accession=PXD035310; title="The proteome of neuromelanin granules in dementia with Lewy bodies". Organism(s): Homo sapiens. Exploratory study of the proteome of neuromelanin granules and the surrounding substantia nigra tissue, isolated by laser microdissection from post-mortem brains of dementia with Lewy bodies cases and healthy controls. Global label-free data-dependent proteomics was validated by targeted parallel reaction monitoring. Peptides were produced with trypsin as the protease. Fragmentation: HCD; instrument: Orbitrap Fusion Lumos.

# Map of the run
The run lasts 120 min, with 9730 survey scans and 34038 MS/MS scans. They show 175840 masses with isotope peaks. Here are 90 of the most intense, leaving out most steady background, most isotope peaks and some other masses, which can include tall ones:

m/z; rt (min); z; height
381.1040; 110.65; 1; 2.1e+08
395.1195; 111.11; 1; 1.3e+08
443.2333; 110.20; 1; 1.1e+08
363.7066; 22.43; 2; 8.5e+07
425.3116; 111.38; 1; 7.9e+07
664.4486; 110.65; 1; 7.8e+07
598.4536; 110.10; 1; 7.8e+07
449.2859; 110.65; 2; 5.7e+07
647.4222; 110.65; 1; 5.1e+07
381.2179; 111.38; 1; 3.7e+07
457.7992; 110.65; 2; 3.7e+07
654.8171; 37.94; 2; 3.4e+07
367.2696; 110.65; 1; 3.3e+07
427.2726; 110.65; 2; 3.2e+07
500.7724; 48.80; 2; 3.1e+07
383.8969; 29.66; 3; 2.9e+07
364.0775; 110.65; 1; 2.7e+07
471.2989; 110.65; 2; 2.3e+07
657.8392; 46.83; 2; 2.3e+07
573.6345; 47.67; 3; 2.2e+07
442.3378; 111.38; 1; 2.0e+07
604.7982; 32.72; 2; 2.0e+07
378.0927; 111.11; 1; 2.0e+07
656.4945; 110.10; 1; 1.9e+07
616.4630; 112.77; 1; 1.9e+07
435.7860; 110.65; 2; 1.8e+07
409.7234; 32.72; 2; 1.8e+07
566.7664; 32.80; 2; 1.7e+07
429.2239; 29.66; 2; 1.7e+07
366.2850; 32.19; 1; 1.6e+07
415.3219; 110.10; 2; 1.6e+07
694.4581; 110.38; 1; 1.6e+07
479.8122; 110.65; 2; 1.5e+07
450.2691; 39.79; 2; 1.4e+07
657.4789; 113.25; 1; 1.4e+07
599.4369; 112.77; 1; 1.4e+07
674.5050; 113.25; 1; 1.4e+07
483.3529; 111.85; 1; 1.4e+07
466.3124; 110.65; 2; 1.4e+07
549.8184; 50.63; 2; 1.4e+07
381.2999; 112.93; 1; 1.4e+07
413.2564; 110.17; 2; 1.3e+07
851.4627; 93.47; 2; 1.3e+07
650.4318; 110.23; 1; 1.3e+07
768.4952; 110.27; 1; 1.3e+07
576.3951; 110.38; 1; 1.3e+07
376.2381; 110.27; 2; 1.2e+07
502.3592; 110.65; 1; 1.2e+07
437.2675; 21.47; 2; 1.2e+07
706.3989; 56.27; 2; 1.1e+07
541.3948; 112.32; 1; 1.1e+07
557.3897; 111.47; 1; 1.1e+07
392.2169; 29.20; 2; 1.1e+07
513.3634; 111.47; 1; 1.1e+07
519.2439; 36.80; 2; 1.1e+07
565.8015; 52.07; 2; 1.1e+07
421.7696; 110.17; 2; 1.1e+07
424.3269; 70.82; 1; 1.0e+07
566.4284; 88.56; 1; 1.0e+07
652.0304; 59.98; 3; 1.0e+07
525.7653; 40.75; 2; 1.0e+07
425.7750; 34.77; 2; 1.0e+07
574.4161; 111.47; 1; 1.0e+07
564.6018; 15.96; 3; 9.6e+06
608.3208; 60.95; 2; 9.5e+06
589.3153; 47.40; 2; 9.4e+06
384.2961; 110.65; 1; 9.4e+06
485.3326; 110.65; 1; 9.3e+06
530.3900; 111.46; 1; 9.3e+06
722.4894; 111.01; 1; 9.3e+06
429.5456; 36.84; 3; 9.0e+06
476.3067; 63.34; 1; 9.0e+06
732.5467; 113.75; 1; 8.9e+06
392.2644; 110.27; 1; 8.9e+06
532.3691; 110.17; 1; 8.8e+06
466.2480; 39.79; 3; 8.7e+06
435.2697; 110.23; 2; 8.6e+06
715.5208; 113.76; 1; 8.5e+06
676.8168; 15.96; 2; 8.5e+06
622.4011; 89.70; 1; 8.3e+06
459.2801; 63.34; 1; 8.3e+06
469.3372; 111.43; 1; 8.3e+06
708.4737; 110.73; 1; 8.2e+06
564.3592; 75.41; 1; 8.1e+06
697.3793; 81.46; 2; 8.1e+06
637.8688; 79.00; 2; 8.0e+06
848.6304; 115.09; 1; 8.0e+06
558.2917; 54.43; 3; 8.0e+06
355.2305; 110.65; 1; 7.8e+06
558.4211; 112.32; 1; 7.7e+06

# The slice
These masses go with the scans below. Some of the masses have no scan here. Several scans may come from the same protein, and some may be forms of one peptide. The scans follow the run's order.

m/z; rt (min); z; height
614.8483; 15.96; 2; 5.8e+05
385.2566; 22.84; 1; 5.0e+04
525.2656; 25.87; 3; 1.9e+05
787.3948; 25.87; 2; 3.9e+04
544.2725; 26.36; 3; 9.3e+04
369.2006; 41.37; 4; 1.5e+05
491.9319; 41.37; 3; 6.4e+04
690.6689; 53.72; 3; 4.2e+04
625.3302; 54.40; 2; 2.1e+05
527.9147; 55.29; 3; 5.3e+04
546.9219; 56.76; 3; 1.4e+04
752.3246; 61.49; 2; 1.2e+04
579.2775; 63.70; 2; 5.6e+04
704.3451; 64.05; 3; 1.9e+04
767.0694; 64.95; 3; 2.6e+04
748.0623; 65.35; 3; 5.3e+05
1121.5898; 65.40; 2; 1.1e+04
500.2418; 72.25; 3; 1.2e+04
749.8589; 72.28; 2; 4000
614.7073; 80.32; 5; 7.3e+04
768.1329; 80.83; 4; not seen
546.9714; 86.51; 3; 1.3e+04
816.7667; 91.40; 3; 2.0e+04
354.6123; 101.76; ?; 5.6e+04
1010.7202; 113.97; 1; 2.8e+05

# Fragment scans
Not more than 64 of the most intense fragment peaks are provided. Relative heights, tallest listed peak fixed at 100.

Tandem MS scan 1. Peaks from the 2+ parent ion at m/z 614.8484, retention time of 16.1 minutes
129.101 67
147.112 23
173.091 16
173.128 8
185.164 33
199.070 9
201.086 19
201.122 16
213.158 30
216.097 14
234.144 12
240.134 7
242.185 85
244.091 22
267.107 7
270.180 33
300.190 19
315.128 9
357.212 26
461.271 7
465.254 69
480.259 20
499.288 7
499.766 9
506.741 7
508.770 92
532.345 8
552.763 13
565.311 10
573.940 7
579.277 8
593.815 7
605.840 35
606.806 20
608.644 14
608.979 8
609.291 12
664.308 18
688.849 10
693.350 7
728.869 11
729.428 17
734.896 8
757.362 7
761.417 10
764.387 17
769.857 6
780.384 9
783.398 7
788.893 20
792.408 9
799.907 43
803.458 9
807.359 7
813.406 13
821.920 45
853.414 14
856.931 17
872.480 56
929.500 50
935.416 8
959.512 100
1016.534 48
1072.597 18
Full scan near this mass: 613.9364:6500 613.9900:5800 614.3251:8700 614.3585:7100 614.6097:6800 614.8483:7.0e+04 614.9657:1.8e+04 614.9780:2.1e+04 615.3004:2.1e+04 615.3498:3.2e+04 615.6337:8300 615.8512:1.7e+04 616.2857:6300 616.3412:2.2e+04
Peak annotations: 147.112 is y1 +K, 461.271 is y4 +TNV, 761.417 is y6 +DK[+57.0215], 929.500 is y8 +PA, 465.254 is y8 2+, 1016.534 is y9 +S, 508.770 is y9 2+, 565.311 is y10 2+ +L, 213.158 is b2 +VL, 300.190 is b3 +S, 129.101 is y1-H2O, 499.766 is y9-H2O 2+, 185.164 is a2, 605.840 is precursor-H2O 2+
Call: VLSPADK[+57.0215]TNVK
Estimated confidence: 0.40
Next best: VLSPAD[+57.0215]KTNVK (prob. 0.35)
The site of the modification is ambiguous.
From: Hemoglobin subunit alpha (HBA1, P69905) (or a close relative), if the peptide is right

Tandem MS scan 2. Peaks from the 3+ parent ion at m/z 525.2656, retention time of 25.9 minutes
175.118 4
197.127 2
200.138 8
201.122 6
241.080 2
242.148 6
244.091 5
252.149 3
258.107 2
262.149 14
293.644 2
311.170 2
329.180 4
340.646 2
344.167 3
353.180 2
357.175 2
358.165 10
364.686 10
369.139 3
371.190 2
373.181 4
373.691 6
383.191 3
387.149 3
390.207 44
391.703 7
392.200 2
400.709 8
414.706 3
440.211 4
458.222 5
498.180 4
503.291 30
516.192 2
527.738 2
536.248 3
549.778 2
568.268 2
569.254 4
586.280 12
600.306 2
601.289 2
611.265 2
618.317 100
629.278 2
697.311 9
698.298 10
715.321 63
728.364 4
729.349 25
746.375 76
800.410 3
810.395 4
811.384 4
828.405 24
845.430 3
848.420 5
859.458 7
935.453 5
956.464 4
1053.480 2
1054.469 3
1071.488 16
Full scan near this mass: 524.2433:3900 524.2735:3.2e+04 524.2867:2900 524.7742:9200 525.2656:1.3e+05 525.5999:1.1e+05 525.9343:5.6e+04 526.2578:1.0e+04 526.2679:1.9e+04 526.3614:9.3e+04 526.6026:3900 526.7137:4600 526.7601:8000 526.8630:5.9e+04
Peak annotations: 175.118 is y1 +R, 262.149 is y2 +S, 390.207 is y3 +Q, 503.291 is y4 +I, 252.149 is y4 2+, 618.317 is y5 +D, 746.375 is y6 +Q, 373.691 is y6 2+, 859.458 is y7 +L, 200.138 is b2 +AK, 329.180 is b3 +E, 458.222 is b4 +E, 586.280 is b5 +Q, 293.644 is b5 2+, 715.321 is b6 +E, 358.165 is b6 2+, 828.405 is b7 +L, 414.706 is b7 2+, 956.464 is b8 +Q, 1071.488 is b9 +D, 536.248 is b9 2+, 373.181 is y3-NH3, 600.306 is y5-H2O, 601.289 is y5-NH3, 728.364 is y6-H2O, 729.349 is y6-NH3, 364.686 is y6-H2O 2+, 549.778 is y9-H2O 2+, 311.170 is b3-H2O, 440.211 is b4-H2O, 568.268 is b5-H2O, 569.254 is b5-NH3, 697.311 is b6-H2O, 698.298 is b6-NH3, 810.395 is b7-H2O, 811.384 is b7-NH3, 1053.480 is b9-H2O, 1054.469 is b9-NH3, 527.738 is b9-NH3 2+, 800.410 is a7, 242.148 is internal LQ, 244.091 is internal QD, 258.107 is internal EQ, 353.180 is internal QEL-H2O, 357.175 is internal LQD, 369.139 is internal EEQ-H2O, 371.190 is internal QEL, 387.149 is internal EEQ, 516.192 is internal EEQE
Call: AKEEQELQDIQSR
Estimated confidence: 0.99
From: Isoform 4 of Neuronal membrane glycoprotein M6-b (GPM6B, Q13491-4)

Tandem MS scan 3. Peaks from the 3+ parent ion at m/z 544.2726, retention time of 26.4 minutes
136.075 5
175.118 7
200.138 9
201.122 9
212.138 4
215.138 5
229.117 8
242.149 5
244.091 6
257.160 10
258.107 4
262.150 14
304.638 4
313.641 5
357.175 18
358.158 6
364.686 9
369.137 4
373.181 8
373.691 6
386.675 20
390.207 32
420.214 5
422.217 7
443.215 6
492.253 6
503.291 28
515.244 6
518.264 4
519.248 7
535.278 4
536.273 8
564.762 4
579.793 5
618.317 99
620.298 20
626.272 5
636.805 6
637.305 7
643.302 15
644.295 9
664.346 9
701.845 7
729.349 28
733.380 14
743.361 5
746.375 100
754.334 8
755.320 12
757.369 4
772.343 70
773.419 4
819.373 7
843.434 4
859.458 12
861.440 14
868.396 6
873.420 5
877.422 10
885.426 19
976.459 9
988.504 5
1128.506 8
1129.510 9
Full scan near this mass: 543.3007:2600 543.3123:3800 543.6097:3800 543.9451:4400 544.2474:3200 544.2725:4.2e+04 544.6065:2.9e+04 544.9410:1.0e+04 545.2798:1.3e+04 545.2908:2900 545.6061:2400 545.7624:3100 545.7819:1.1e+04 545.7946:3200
Against scan 2, the neutral mass is about 57.02 Da heavier. Recurring here: that scan's y1, y2, y3, y4, y5, y6, y6 2+ and y7. Shifted by that mass, divided by the ion's charge: scan 2's b2 to 257.160, b4 to 515.244, b5 to 643.302, b6 to 772.343, b6 2+ to 386.675.
Peak annotations: 175.118 is y1 +R, 262.150 is y2 +S, 390.207 is y3 +Q, 503.291 is y4 +I, 618.317 is y5 +D, 746.375 is y6 +Q, 373.691 is y6 2+, 859.458 is y7 +L, 988.504 is y8 +E, 257.160 is b2 +[+57.0215]-AK, 515.244 is b4 +EE, 643.302 is b5 +Q, 772.343 is b6 +E, 386.675 is b6 2+, 885.426 is b7 +L, 443.215 is b7 2+, 1128.506 is b9 +QD, 564.762 is b9 2+, 373.181 is y3-NH3, 729.349 is y6-NH3, 364.686 is y6-H2O 2+, 743.361 is y12-NH3 2+, 626.272 is b5-NH3, 313.641 is b5-NH3 2+, 754.334 is b6-H2O, 755.320 is b6-NH3, 868.396 is b7-NH3, 201.122 is internal DI-CO, 229.117 is internal DI, 242.149 is internal LQ, 244.091 is internal QD, 258.107 is internal EQ, 357.175 is internal LQD, 1129.510 is b9 isotope
Call: [+57.0215]-AKEEQELQDIQSR
Estimated confidence: 0.55
Next best: AK[+57.0215]EEQELQDIQSR (prob. 0.05)
The site of the modification is ambiguous.
From: Isoform 4 of Neuronal membrane glycoprotein M6-b (GPM6B, Q13491-4), if the peptide is right

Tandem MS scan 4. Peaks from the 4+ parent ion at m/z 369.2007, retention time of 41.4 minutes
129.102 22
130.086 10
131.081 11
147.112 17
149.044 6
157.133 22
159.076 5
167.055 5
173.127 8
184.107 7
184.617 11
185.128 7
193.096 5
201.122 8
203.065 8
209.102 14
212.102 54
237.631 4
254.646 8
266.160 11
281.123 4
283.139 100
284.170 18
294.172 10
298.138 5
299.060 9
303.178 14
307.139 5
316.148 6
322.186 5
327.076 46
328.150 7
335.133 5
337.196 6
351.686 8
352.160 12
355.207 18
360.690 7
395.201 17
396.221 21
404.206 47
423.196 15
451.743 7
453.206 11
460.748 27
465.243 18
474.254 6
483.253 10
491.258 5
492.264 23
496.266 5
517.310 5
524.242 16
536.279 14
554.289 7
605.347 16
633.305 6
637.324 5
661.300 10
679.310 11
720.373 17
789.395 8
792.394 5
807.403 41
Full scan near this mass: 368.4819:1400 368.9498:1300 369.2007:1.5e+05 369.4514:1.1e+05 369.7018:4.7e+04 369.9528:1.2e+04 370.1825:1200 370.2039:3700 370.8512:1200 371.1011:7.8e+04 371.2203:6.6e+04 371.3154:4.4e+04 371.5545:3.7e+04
Peak annotations: 147.112 is y1 +K, 284.170 is y2 +H, 355.207 is y3 +A, 492.264 is y4 +H, 605.347 is y5 +L, 303.178 is y5 2+, 720.373 is y6 +D, 360.690 is y6 2+, 807.403 is y7 +S, 404.206 is y7 2+, 460.748 is y8 2+ +L, 496.266 is y9 2+ +A, 212.102 is b2 +PN, 283.139 is b3 +A, 396.221 is b4 +L, 483.253 is b5 +S, 554.289 is b6 +A, 129.102 is y1-H2O, 130.086 is y1-NH3, 266.160 is y2-H2O, 337.196 is y3-H2O, 474.254 is y4-H2O, 351.686 is y6-H2O 2+, 789.395 is y7-H2O, 395.201 is y7-H2O 2+, 451.743 is y8-H2O 2+, 465.243 is b5-H2O, 536.279 is b6-H2O, 184.107 is a2, 131.081 is internal SA-CO, 157.133 is internal AL-CO, 159.076 is internal SA, 173.127 is internal LS-CO, 185.128 is internal AL, 201.122 is internal LS, 203.065 is internal SD, 209.102 is internal HA, 298.138 is internal LSD-H2O, 316.148 is internal LSD, 322.186 is internal LHA, 453.206 is internal SDLH
Call: PNALSALSDLHAHK
Estimated confidence: 0.99
From: Hemoglobin subunit alpha (HBA1, P69905) (or a close relative)

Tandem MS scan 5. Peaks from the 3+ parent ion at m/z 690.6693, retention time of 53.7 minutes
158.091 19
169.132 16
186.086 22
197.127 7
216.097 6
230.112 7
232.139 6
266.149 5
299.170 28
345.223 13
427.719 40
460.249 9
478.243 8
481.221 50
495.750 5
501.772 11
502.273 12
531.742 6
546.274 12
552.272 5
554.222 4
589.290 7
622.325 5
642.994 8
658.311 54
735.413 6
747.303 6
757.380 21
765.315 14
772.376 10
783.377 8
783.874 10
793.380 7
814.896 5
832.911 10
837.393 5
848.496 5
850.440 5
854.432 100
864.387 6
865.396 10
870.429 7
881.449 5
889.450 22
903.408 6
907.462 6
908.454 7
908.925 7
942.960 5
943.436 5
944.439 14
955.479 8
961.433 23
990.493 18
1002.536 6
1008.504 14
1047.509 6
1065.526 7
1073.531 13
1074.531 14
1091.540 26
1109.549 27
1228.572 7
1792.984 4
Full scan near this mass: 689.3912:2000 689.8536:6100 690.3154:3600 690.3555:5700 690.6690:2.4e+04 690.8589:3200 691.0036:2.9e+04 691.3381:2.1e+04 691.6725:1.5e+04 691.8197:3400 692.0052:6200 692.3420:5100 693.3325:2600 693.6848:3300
Peak annotations: none
Call: unknown

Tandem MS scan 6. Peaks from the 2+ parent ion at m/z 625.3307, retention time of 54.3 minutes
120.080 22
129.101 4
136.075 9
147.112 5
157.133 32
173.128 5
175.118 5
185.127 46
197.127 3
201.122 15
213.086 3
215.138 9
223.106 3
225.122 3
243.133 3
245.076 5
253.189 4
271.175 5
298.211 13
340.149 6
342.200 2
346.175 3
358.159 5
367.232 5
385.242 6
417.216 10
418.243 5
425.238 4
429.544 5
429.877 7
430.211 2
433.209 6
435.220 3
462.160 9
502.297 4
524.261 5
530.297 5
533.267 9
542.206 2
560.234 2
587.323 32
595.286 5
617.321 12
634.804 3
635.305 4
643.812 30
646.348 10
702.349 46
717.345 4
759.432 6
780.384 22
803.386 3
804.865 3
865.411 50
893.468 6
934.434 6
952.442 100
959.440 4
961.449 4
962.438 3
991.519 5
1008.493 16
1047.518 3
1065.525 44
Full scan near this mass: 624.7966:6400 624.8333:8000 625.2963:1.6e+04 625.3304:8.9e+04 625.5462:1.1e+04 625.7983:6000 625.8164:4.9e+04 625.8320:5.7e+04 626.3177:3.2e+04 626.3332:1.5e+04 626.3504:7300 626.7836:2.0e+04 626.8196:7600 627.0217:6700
Peak annotations: 175.118 is y1 +R, 417.216 is y3 +NQ, 530.297 is y4 +L, 587.323 is y5 +G, 702.349 is y6 +D, 865.411 is y7 +Y, 433.209 is y7 2+, 952.442 is y8 +S, 1065.525 is y9 +L, 533.267 is y9 2+, 185.127 is b2 +AL, 298.211 is b3 +L, 385.242 is b4 +S, 934.434 is y8-H2O, 1047.518 is y9-H2O, 524.261 is y9-H2O 2+, 367.232 is b4-H2O, 157.133 is a2, 173.128 is internal LS-CO, 201.122 is internal LS, 136.075 is Y immonium
Call: ALLSYDGLNQR
Estimated confidence: 0.99
From: Mammalian ependymin-related protein 1 (EPDR1, Q9UM22)
Probable second peptide in the scan: ELDLYDNQIK [z=2] - 147.112 is y1, 243.133 is b2, 358.159 is b3, 502.297 is y4, 617.321 is y5, 780.384 is y6, 893.468 is y7, 1008.493 is y8

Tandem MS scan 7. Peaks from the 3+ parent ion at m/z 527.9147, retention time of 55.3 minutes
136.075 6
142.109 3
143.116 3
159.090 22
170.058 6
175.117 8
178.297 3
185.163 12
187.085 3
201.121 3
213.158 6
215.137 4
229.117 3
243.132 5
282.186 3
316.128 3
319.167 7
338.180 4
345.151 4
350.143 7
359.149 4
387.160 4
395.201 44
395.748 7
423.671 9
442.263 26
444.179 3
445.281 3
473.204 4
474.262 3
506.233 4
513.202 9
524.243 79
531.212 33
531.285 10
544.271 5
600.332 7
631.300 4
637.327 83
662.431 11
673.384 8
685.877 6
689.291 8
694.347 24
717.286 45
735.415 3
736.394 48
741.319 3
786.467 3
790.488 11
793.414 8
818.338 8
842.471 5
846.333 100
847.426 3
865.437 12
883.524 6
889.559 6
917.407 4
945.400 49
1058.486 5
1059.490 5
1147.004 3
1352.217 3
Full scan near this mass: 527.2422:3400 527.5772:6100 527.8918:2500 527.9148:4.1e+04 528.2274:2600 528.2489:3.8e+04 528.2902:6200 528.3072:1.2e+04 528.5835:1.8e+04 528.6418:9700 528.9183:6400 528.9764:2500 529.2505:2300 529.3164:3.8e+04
Peak annotations: 175.117 is y1 +R, 338.180 is y2 +Y, 395.201 is y3 +G, 524.243 is y4 +E, 637.327 is y5 +I, 319.167 is y5 2+, 736.394 is y6 +V, 865.437 is y7 +E, 387.160 is b3 +RDD, 444.179 is b4 +G, 531.212 is b5 +S, 717.286 is b6 +W, 359.149 is b6 2+, 846.333 is b7 +E, 423.671 is b7 2+, 945.400 is b8 +V, 473.204 is b8 2+, 1058.486 is b9 +I, 506.233 is y4-H2O, 847.426 is y7-H2O, 513.202 is b5-H2O, 350.143 is b6-H2O 2+, 689.291 is a6, 818.338 is a7, 917.407 is a8, 185.163 is internal VI-CO, 201.121 is internal EV-CO, 213.158 is internal VI, 215.137 is internal IE-CO, 229.117 is internal EV, 243.132 is internal IE, 316.128 is internal WE, 136.075 is Y immonium, 159.090 is W immonium, 1059.490 is b9 isotope
Call: RDDGSWEVIEGYR
Estimated confidence: 0.99
From: Glutamate dehydrogenase 1, mitochondrial (GLUD1, P00367) (or a close relative)

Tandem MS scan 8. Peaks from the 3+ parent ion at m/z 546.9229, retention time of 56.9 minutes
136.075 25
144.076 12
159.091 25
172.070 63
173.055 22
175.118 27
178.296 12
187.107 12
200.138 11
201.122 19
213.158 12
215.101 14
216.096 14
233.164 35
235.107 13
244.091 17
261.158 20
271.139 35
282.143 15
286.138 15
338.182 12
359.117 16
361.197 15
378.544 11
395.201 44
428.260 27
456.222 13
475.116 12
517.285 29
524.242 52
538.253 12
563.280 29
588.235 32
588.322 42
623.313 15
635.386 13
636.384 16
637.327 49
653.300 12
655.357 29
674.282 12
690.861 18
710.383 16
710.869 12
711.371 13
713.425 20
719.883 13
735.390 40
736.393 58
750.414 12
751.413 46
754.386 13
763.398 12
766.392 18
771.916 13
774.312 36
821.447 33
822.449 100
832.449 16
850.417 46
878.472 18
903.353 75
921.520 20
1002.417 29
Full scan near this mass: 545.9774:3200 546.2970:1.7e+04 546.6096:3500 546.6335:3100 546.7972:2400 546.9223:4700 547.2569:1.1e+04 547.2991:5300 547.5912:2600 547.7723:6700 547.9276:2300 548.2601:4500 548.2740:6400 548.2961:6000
Peak annotations: 175.118 is y1 +R, 338.182 is y2 +Y, 395.201 is y3 +G, 524.242 is y4 +E, 637.327 is y5 +I, 736.393 is y6 +V, 588.235 is b5, 774.312 is b6 +W, 903.353 is b7 +E, 1002.417 is b8 +V, 136.075 is Y immonium, 159.091 is W immonium
Call: [+57.0215]-RDDGSWEVIEGYR
Estimated confidence: 0.35
Next best: RD[+57.0215]DGSWEVIEGYR (prob. 0.10); RDD[+57.0215]GSWEVIEGYR (prob. 0.10)
The site of the modification is ambiguous.
From: Glutamate dehydrogenase 1, mitochondrial (GLUD1, P00367) (or a close relative), if the peptide is right

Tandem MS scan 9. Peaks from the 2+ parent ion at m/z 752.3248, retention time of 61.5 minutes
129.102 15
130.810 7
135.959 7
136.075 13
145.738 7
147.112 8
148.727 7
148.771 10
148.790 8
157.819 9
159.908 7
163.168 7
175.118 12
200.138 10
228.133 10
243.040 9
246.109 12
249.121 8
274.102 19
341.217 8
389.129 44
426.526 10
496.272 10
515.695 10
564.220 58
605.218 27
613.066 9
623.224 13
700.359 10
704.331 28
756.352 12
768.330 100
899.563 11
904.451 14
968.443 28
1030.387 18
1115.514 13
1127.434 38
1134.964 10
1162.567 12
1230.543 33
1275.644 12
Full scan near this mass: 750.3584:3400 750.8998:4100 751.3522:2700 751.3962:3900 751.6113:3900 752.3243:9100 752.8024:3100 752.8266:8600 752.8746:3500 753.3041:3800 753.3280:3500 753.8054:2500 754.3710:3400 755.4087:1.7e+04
Peak annotations: 175.118 is y1 +R, 768.330 is y6, 968.443 is y8 +SL, 1115.514 is y9 +F, 1230.543 is y10 +D, 274.102 is b2 +[+57.0215]-SE, 389.129 is b3 +D, 623.224 is b5 +FS, 704.331 is y6-CH4SO, 904.451 is y8-CH4SO, 605.218 is b5-H2O, 246.109 is a2, 136.075 is Y immonium
Call: [+57.0215]-SEDFSLPAYM[+15.9949]DR
Estimated confidence: 0.65
Next best: [+57.0215]-SEDFSLP[+15.9949]AYMDR (prob. 0.05)
The site of the modification is ambiguous.
From: Cytochrome c oxidase subunit 4 isoform 1, mitochondrial (COX4I1, P13073), if the peptide is right

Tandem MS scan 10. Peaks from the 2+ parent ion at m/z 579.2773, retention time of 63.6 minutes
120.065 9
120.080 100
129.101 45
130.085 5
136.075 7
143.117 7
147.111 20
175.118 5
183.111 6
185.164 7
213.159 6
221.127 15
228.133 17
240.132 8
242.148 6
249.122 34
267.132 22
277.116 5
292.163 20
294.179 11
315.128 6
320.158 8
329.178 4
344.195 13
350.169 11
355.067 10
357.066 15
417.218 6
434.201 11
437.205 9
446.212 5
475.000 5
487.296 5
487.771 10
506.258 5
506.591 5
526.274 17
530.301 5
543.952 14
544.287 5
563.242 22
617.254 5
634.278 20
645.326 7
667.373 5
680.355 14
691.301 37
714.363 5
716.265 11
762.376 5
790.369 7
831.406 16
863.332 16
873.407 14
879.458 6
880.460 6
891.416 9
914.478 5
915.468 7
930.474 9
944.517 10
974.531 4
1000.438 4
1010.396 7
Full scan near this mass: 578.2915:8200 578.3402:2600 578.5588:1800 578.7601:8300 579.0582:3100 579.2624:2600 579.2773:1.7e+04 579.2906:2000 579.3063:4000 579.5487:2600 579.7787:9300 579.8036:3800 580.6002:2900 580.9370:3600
Peak annotations: 120.065 is y1 +T, 267.132 is y2 +F, 320.158 is b2 +[+57.0215]-VY, 434.201 is b3 +N, 563.242 is b4 +E, 634.278 is b5 +A, 691.301 is b6 +G, 790.369 is b7 +V, 891.416 is b8 +T, 249.122 is y2-H2O, 350.169 is y3-H2O, 506.258 is y5-H2O, 617.254 is b5-NH3, 873.407 is b8-H2O, 129.101 is a1, 292.163 is a2, 762.376 is a7, 228.133 is internal AGV, 315.128 is internal NEA, 329.178 is internal AGVT, 120.080 is F immonium, 136.075 is Y immonium
Call: [+57.0215]-VYNEAGVTFT
Estimated confidence: 0.70
From: Glutamate dehydrogenase 1, mitochondrial (GLUD1, P00367), if the peptide is right

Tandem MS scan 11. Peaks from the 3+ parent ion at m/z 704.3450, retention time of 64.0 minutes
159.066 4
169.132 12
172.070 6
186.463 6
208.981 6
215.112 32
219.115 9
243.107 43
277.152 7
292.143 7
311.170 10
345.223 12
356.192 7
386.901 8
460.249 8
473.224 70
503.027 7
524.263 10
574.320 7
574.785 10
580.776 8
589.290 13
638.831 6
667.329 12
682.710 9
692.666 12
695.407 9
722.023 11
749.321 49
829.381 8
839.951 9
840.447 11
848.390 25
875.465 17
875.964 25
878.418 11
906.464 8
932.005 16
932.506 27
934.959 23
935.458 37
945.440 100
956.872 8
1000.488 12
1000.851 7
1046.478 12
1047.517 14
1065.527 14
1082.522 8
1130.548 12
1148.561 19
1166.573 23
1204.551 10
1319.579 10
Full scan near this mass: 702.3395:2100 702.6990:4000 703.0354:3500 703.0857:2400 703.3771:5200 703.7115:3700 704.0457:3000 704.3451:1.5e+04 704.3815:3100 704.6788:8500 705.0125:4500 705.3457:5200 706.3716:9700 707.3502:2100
Peak annotations: 345.223 is y3 +IGR, 460.249 is y4 +D, 589.290 is y5 +E, 749.321 is y6 +C[+57.0215], 848.390 is y7 +V, 945.440 is y8 +P, 473.224 is y8 2+, 1046.478 is y9 +T, 1204.551 is y11 +GT, 1319.579 is y12 +D, 878.418 is y16 2+, 934.959 is y17 2+ +L, 172.070 is b1 +[+57.0215]-N, 243.107 is b2 +A, 356.192 is b3 +L, 1065.527 is b10, 1166.573 is b11 +T, 1047.517 is b10-H2O, 524.263 is b10-H2O 2+, 1148.561 is b11-H2O, 574.785 is b11-H2O 2+, 215.112 is a2, 935.458 is y17 2+ isotope
Call: [+57.0215]-NALVSHLDGTTPVC[+57.0215]EDIGR
Estimated confidence: 0.85
From: Cytochrome b-c1 complex subunit 1, mitochondrial (UQCRC1, P31930)

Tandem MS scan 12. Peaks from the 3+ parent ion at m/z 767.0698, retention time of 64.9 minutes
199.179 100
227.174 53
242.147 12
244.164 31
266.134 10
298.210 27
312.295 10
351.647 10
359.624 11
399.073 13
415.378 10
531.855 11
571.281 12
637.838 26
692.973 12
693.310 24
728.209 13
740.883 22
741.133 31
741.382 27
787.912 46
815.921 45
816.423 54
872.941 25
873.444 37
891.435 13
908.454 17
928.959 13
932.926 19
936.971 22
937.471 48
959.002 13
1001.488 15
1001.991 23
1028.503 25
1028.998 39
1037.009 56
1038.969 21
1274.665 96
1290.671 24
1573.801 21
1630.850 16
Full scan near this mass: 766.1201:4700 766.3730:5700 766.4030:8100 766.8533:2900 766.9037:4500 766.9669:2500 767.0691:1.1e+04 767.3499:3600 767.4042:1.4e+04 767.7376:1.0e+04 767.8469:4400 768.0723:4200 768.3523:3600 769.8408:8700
Peak annotations: 1274.665 is y10, 637.838 is y10 2+, 1573.801 is y13 +PTT, 815.921 is y14 2+ +G, 872.941 is y15 2+ +N, 908.454 is y16 2+ +A, 936.971 is y17 2+ +G, 1001.488 is y18 2+ +E, 1037.009 is y19 2+ +A, 227.174 is b2 +II, 298.210 is b3 +A, 1028.503 is y19-NH3 2+, 199.179 is a2, 816.423 is y14 2+ isotope, 873.444 is y15 2+ isotope, 937.471 is y17 2+ isotope, 1001.991 is y18 2+ isotope, 1028.998 is y19-NH3 2+ isotope
Call: IIAEGANGPTTPEADK[+57.0215]IFLER
Estimated confidence: 0.10
Next best: IIAEGANGPTTPEAD[+57.0215]KIFLER (prob. 0.10); IIAEGANGPTTPE[+57.0215]ADKIFLER (prob. 0.10); IIAEGANGPTTPEADKIFLE[+57.0215]R (prob. 0.05)
The site of the modification is ambiguous.
From: Glutamate dehydrogenase 1, mitochondrial (GLUD1, P00367) (or a close relative), if the peptide is right

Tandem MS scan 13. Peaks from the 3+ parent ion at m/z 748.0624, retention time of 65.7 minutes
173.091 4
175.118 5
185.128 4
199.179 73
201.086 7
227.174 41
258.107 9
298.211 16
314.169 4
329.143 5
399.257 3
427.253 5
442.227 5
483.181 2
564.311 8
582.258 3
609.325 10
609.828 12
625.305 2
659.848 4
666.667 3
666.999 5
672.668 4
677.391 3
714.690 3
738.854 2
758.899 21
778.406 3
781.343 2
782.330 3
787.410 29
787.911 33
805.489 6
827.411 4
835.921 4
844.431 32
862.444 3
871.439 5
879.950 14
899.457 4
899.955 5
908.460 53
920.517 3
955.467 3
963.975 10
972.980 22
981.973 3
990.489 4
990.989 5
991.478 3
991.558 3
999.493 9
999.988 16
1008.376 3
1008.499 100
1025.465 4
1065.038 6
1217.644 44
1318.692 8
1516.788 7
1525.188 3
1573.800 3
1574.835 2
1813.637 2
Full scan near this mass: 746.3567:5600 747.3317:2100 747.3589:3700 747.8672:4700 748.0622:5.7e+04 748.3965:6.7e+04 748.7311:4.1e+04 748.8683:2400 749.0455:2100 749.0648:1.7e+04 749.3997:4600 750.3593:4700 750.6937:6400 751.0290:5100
Peak annotations: 175.118 is y1 +R, 564.311 is y4 +FLE, 677.391 is y5 +I, 805.489 is y6 +K, 920.517 is y7 +D, 991.558 is y8 +A, 1217.644 is y10 +PE, 609.325 is y10 2+, 1318.692 is y11 +T, 659.848 is y11 2+, 1516.788 is y13 +PT, 758.899 is y13 2+, 1573.800 is y14 +G, 787.410 is y14 2+, 844.431 is y15 2+ +N, 879.950 is y16 2+ +A, 908.460 is y17 2+ +G, 972.980 is y18 2+ +E, 1008.499 is y19 2+ +A, 672.668 is y19 3+, 1065.038 is y20 2+ +I, 227.174 is b2 +II, 298.211 is b3 +A, 427.253 is b4 +E, 778.406 is y14-H2O 2+, 835.921 is y15-NH3 2+, 871.439 is y16-NH3 2+, 899.457 is y17-H2O 2+, 899.955 is y17-NH3 2+, 963.975 is y18-H2O 2+, 999.493 is y19-H2O 2+, 999.988 is y19-NH3 2+, 199.179 is a2, 399.257 is a4, 173.091 is internal AE-CO, 185.128 is internal IA, 201.086 is internal AE, 258.107 is internal AEG, 314.169 is internal IAE, 329.143 is internal AEGA, 609.828 is y10 2+ isotope, 787.911 is y14 2+ isotope
Call: IIAEGANGPTTPEADKIFLER
Estimated confidence: 0.99
From: Glutamate dehydrogenase 1, mitochondrial (GLUD1, P00367) (or a close relative)

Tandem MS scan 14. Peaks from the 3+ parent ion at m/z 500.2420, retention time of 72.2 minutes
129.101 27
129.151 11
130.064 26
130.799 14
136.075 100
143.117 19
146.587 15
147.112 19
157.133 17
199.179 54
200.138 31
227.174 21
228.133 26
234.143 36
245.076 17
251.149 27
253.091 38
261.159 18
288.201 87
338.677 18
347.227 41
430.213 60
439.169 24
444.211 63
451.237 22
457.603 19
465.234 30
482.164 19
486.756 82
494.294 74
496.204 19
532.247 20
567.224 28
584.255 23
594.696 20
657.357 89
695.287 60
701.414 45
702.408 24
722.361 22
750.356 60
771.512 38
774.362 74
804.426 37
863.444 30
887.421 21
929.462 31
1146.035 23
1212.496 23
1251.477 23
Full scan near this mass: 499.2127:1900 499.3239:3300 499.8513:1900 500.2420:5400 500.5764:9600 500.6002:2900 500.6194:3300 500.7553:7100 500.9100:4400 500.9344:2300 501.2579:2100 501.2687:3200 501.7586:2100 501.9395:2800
Peak annotations: 147.112 is y1 +K, 234.143 is y2 +S, 347.227 is y3 +L, 494.294 is y4 +F, 657.357 is y5 +Y, 804.426 is y6 +F, 253.091 is b2 +DH, 439.169 is b3 +W, 567.224 is b4 +Q, 695.287 is b5 +Q, 129.101 is y1-H2O, 136.075 is Y immonium
Call: DHWQQFYFLSK
Estimated confidence: 0.99
From: F-box only protein 2 (FBXO2, Q9UK22)

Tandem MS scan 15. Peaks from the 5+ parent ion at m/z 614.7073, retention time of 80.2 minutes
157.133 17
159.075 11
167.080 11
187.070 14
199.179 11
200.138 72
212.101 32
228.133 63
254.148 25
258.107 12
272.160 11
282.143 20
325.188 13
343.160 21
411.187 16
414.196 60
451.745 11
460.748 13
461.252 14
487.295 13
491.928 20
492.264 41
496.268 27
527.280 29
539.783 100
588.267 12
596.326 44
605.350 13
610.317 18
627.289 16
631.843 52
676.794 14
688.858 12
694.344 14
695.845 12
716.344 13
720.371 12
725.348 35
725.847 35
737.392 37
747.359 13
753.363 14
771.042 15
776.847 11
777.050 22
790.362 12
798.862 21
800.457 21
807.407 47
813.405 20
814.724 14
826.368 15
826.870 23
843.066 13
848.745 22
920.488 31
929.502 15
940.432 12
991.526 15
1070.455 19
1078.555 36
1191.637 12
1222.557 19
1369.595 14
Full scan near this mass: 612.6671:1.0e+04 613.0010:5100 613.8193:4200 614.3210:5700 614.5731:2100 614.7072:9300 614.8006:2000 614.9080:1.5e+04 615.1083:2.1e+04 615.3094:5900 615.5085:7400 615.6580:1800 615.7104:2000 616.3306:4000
Against scan 4, this peptide measures about 1595.73 Da heavier. Recurring here: scan 4's y4, y5, y6, y7, y8 2+ and y9 2+.
Peak annotations: 492.264 is y4, 605.350 is y5 +L, 720.371 is y6 +D, 807.407 is y7 +S, 920.488 is y8 +L, 460.748 is y8 2+, 991.526 is y9 +A, 496.268 is y9 2+, 1078.555 is y10 +S, 539.783 is y10 2+, 1191.637 is y11 +L, 596.326 is y11 2+, 631.843 is y12 2+ +A, 688.858 is y13 2+ +N, 737.392 is y14 2+ +P, 491.928 is y14 3+, 814.724 is y23 3+, 228.133 is b2 +[+57.0215]-VA, 343.160 is b3 +D, 414.196 is b4 +A, 527.280 is b5 +L, 813.405 is b8 +TNA, 610.317 is b12 2+, 725.348 is b14 2+ +DD, 798.862 is b15 2+ +M[+15.9949], 451.745 is y8-H2O 2+, 716.344 is b14-H2O 2+, 200.138 is a2, 159.075 is internal SA, 187.070 is internal AD, 212.101 is internal PN, 254.148 is internal ALS-H2O, 258.107 is internal ADA, 272.160 is internal ALS, 461.252 is y8 2+ isotope, 725.847 is b14 2+ isotope
Call: [+57.0215]-VADALTNAVAHVDDM[+15.9949]PNALSALSDLHAHK
Estimated confidence: 0.70
Next best: [+57.0215]-VADALTNAVAH[+15.9949]VDDMPNALSALSDLHAHK (prob. 0.05)
The site of the modification is ambiguous.
From: Hemoglobin subunit alpha (HBA1, P69905) (or a close relative), if the peptide is right

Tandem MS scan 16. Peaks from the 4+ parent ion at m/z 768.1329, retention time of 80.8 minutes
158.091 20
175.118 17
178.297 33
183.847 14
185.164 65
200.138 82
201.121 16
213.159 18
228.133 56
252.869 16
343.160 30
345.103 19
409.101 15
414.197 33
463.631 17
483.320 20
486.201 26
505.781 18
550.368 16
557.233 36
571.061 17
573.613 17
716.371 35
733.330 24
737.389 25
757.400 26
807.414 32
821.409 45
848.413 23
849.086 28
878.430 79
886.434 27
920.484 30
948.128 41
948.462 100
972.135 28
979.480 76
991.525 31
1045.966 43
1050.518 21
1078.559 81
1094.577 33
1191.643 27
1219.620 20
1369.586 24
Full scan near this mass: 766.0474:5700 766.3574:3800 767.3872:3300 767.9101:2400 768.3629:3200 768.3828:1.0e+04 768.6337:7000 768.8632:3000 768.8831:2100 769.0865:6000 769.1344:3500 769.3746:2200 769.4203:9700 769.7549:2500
Peak annotations: 807.414 is y7, 920.484 is y8 +L, 991.525 is y9 +A, 1078.559 is y10 +S, 1191.643 is y11 +L, 737.389 is y14 2+ +PNA, 848.413 is y24 3+, 948.128 is y27 3+ +DAL, 228.133 is b2 +[+57.0215]-VA, 343.160 is b3 +D, 414.197 is b4 +A, 200.138 is a2, 948.462 is y27 3+ isotope
Call: [+57.0215]-VADALTNAVAHVDDM[+15.9949]PNALSALSDLHAHK
Estimated confidence: 0.30
From: Hemoglobin subunit alpha (HBA1, P69905) (or a close relative), if the peptide is right

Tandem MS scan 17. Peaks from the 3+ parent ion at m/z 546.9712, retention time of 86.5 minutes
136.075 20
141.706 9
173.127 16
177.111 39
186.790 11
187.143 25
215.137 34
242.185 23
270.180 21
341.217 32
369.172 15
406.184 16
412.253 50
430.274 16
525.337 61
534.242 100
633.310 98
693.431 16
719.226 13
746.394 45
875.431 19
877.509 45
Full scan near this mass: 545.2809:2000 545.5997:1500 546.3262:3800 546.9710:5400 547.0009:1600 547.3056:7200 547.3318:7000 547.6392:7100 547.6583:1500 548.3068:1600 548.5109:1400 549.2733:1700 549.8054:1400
Peak annotations: 406.184 is y3 +AC[+57.0215]R, 534.242 is y4 +Q, 633.310 is y5 +V, 746.394 is y6 +L, 875.431 is y7 +E, 270.180 is b2 +[+57.0215]-VL, 341.217 is b3 +A, 412.253 is b4 +A, 525.337 is b5 +L, 693.431 is b7 +PA, 242.185 is a2, 369.172 is internal PAAE
Call: [+57.0215]-VLAALPAAELVQAC[+57.0215]R
Estimated confidence: 0.75
From: F-box only protein 2 (FBXO2, Q9UK22), if the peptide is right

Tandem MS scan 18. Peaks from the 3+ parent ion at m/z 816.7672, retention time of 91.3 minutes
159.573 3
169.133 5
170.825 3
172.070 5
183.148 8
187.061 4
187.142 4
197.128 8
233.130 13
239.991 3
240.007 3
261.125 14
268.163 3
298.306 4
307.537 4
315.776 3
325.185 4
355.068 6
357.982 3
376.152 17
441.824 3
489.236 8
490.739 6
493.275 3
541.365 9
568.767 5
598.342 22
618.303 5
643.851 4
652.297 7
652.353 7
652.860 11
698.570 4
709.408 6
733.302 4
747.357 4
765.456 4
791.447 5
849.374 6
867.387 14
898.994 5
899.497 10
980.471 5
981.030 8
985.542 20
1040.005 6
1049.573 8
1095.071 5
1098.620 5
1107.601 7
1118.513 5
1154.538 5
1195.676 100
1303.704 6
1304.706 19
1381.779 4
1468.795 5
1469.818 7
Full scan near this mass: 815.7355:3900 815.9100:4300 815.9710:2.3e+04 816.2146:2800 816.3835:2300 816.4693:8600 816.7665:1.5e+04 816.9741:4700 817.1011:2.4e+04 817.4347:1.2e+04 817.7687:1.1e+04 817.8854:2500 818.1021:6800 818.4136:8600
Peak annotations: 187.142 is y3 2+ +LLK, 541.365 is y5 +PA, 765.456 is y7 +SH, 985.542 is y9 +GY, 493.275 is y9 2+, 1098.620 is y10 +I, 1195.676 is y11 +P, 598.342 is y11 2+, 1381.779 is y13 +SV, 1468.795 is y14 +S, 791.447 is y15 2+ +I, 898.994 is y17 2+ +SQ, 261.125 is b2 +M[+15.9949]L, 376.152 is b3 +D, 489.236 is b4 +L, 652.297 is b5 +Y, 867.387 is b7 +SQ, 980.471 is b8 +I, 1154.538 is b10 +SS, 197.128 is b2-CH4SO, 849.374 is b7-H2O, 233.130 is a2, 268.163 is internal PIG, 899.497 is y17 2+ isotope
Call: M[+15.9949]LDLYSQISSVPIGYSHPALLK
Estimated confidence: 0.99
From: 4-aminobutyrate aminotransferase, mitochondrial (ABAT, P80404)

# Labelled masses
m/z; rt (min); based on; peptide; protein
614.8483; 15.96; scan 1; VLSPADK[+57.0215]TNVK (only a guess); HBA1 (or a close relative), if the peptide is right
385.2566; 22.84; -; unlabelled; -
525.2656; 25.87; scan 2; AKEEQELQDIQSR; GPM6B
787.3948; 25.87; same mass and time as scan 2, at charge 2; AKEEQELQDIQSR; GPM6B
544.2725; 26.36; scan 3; [+57.0215]-AKEEQELQDIQSR (uncertain); GPM6B, if the peptide is right
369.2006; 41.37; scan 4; PNALSALSDLHAHK; HBA1 (or a close relative)
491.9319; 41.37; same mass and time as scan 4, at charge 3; PNALSALSDLHAHK; HBA1 (or a close relative)
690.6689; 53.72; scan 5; unlabelled; -
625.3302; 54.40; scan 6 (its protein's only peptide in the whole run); ALLSYDGLNQR; EPDR1 (rests on one peptide)
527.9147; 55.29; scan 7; RDDGSWEVIEGYR; GLUD1 (or a close relative)
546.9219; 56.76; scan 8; [+57.0215]-RDDGSWEVIEGYR (only a guess); GLUD1 (or a close relative), if the peptide is right
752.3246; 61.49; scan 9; [+57.0215]-SEDFSLPAYM[+15.9949]DR (uncertain); COX4I1, if the peptide is right
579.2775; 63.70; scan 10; [+57.0215]-VYNEAGVTFT (uncertain); GLUD1, if the peptide is right
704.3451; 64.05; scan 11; [+57.0215]-NALVSHLDGTTPVC[+57.0215]EDIGR; UQCRC1
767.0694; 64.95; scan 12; IIAEGANGPTTPEADK[+57.0215]IFLER (only a guess); GLUD1 (or a close relative), if the peptide is right
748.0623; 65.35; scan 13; IIAEGANGPTTPEADKIFLER; GLUD1 (or a close relative)
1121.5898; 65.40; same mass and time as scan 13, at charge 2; IIAEGANGPTTPEADKIFLER; GLUD1 (or a close relative)
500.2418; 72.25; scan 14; DHWQQFYFLSK; FBXO2
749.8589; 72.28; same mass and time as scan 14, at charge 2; DHWQQFYFLSK; FBXO2
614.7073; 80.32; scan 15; [+57.0215]-VADALTNAVAHVDDM[+15.9949]PNALSALSDLHAHK (uncertain); HBA1 (or a close relative), if the peptide is right
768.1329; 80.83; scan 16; [+57.0215]-VADALTNAVAHVDDM[+15.9949]PNALSALSDLHAHK (only a guess); HBA1 (or a close relative), if the peptide is right
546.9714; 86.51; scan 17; [+57.0215]-VLAALPAAELVQAC[+57.0215]R (uncertain); FBXO2, if the peptide is right
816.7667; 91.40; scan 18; M[+15.9949]LDLYSQISSVPIGYSHPALLK; ABAT
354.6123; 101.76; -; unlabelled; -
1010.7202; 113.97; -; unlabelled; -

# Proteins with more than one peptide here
- Scans 7 and 13: 2 peptides of Glutamate dehydrogenase 1, mitochondrial (GLUD1, P00367). These scans cover residues 124-136 and 400-420 of its 558 residues. Each could also come from a close relative. Scans 8, 10 and 12 may belong here too.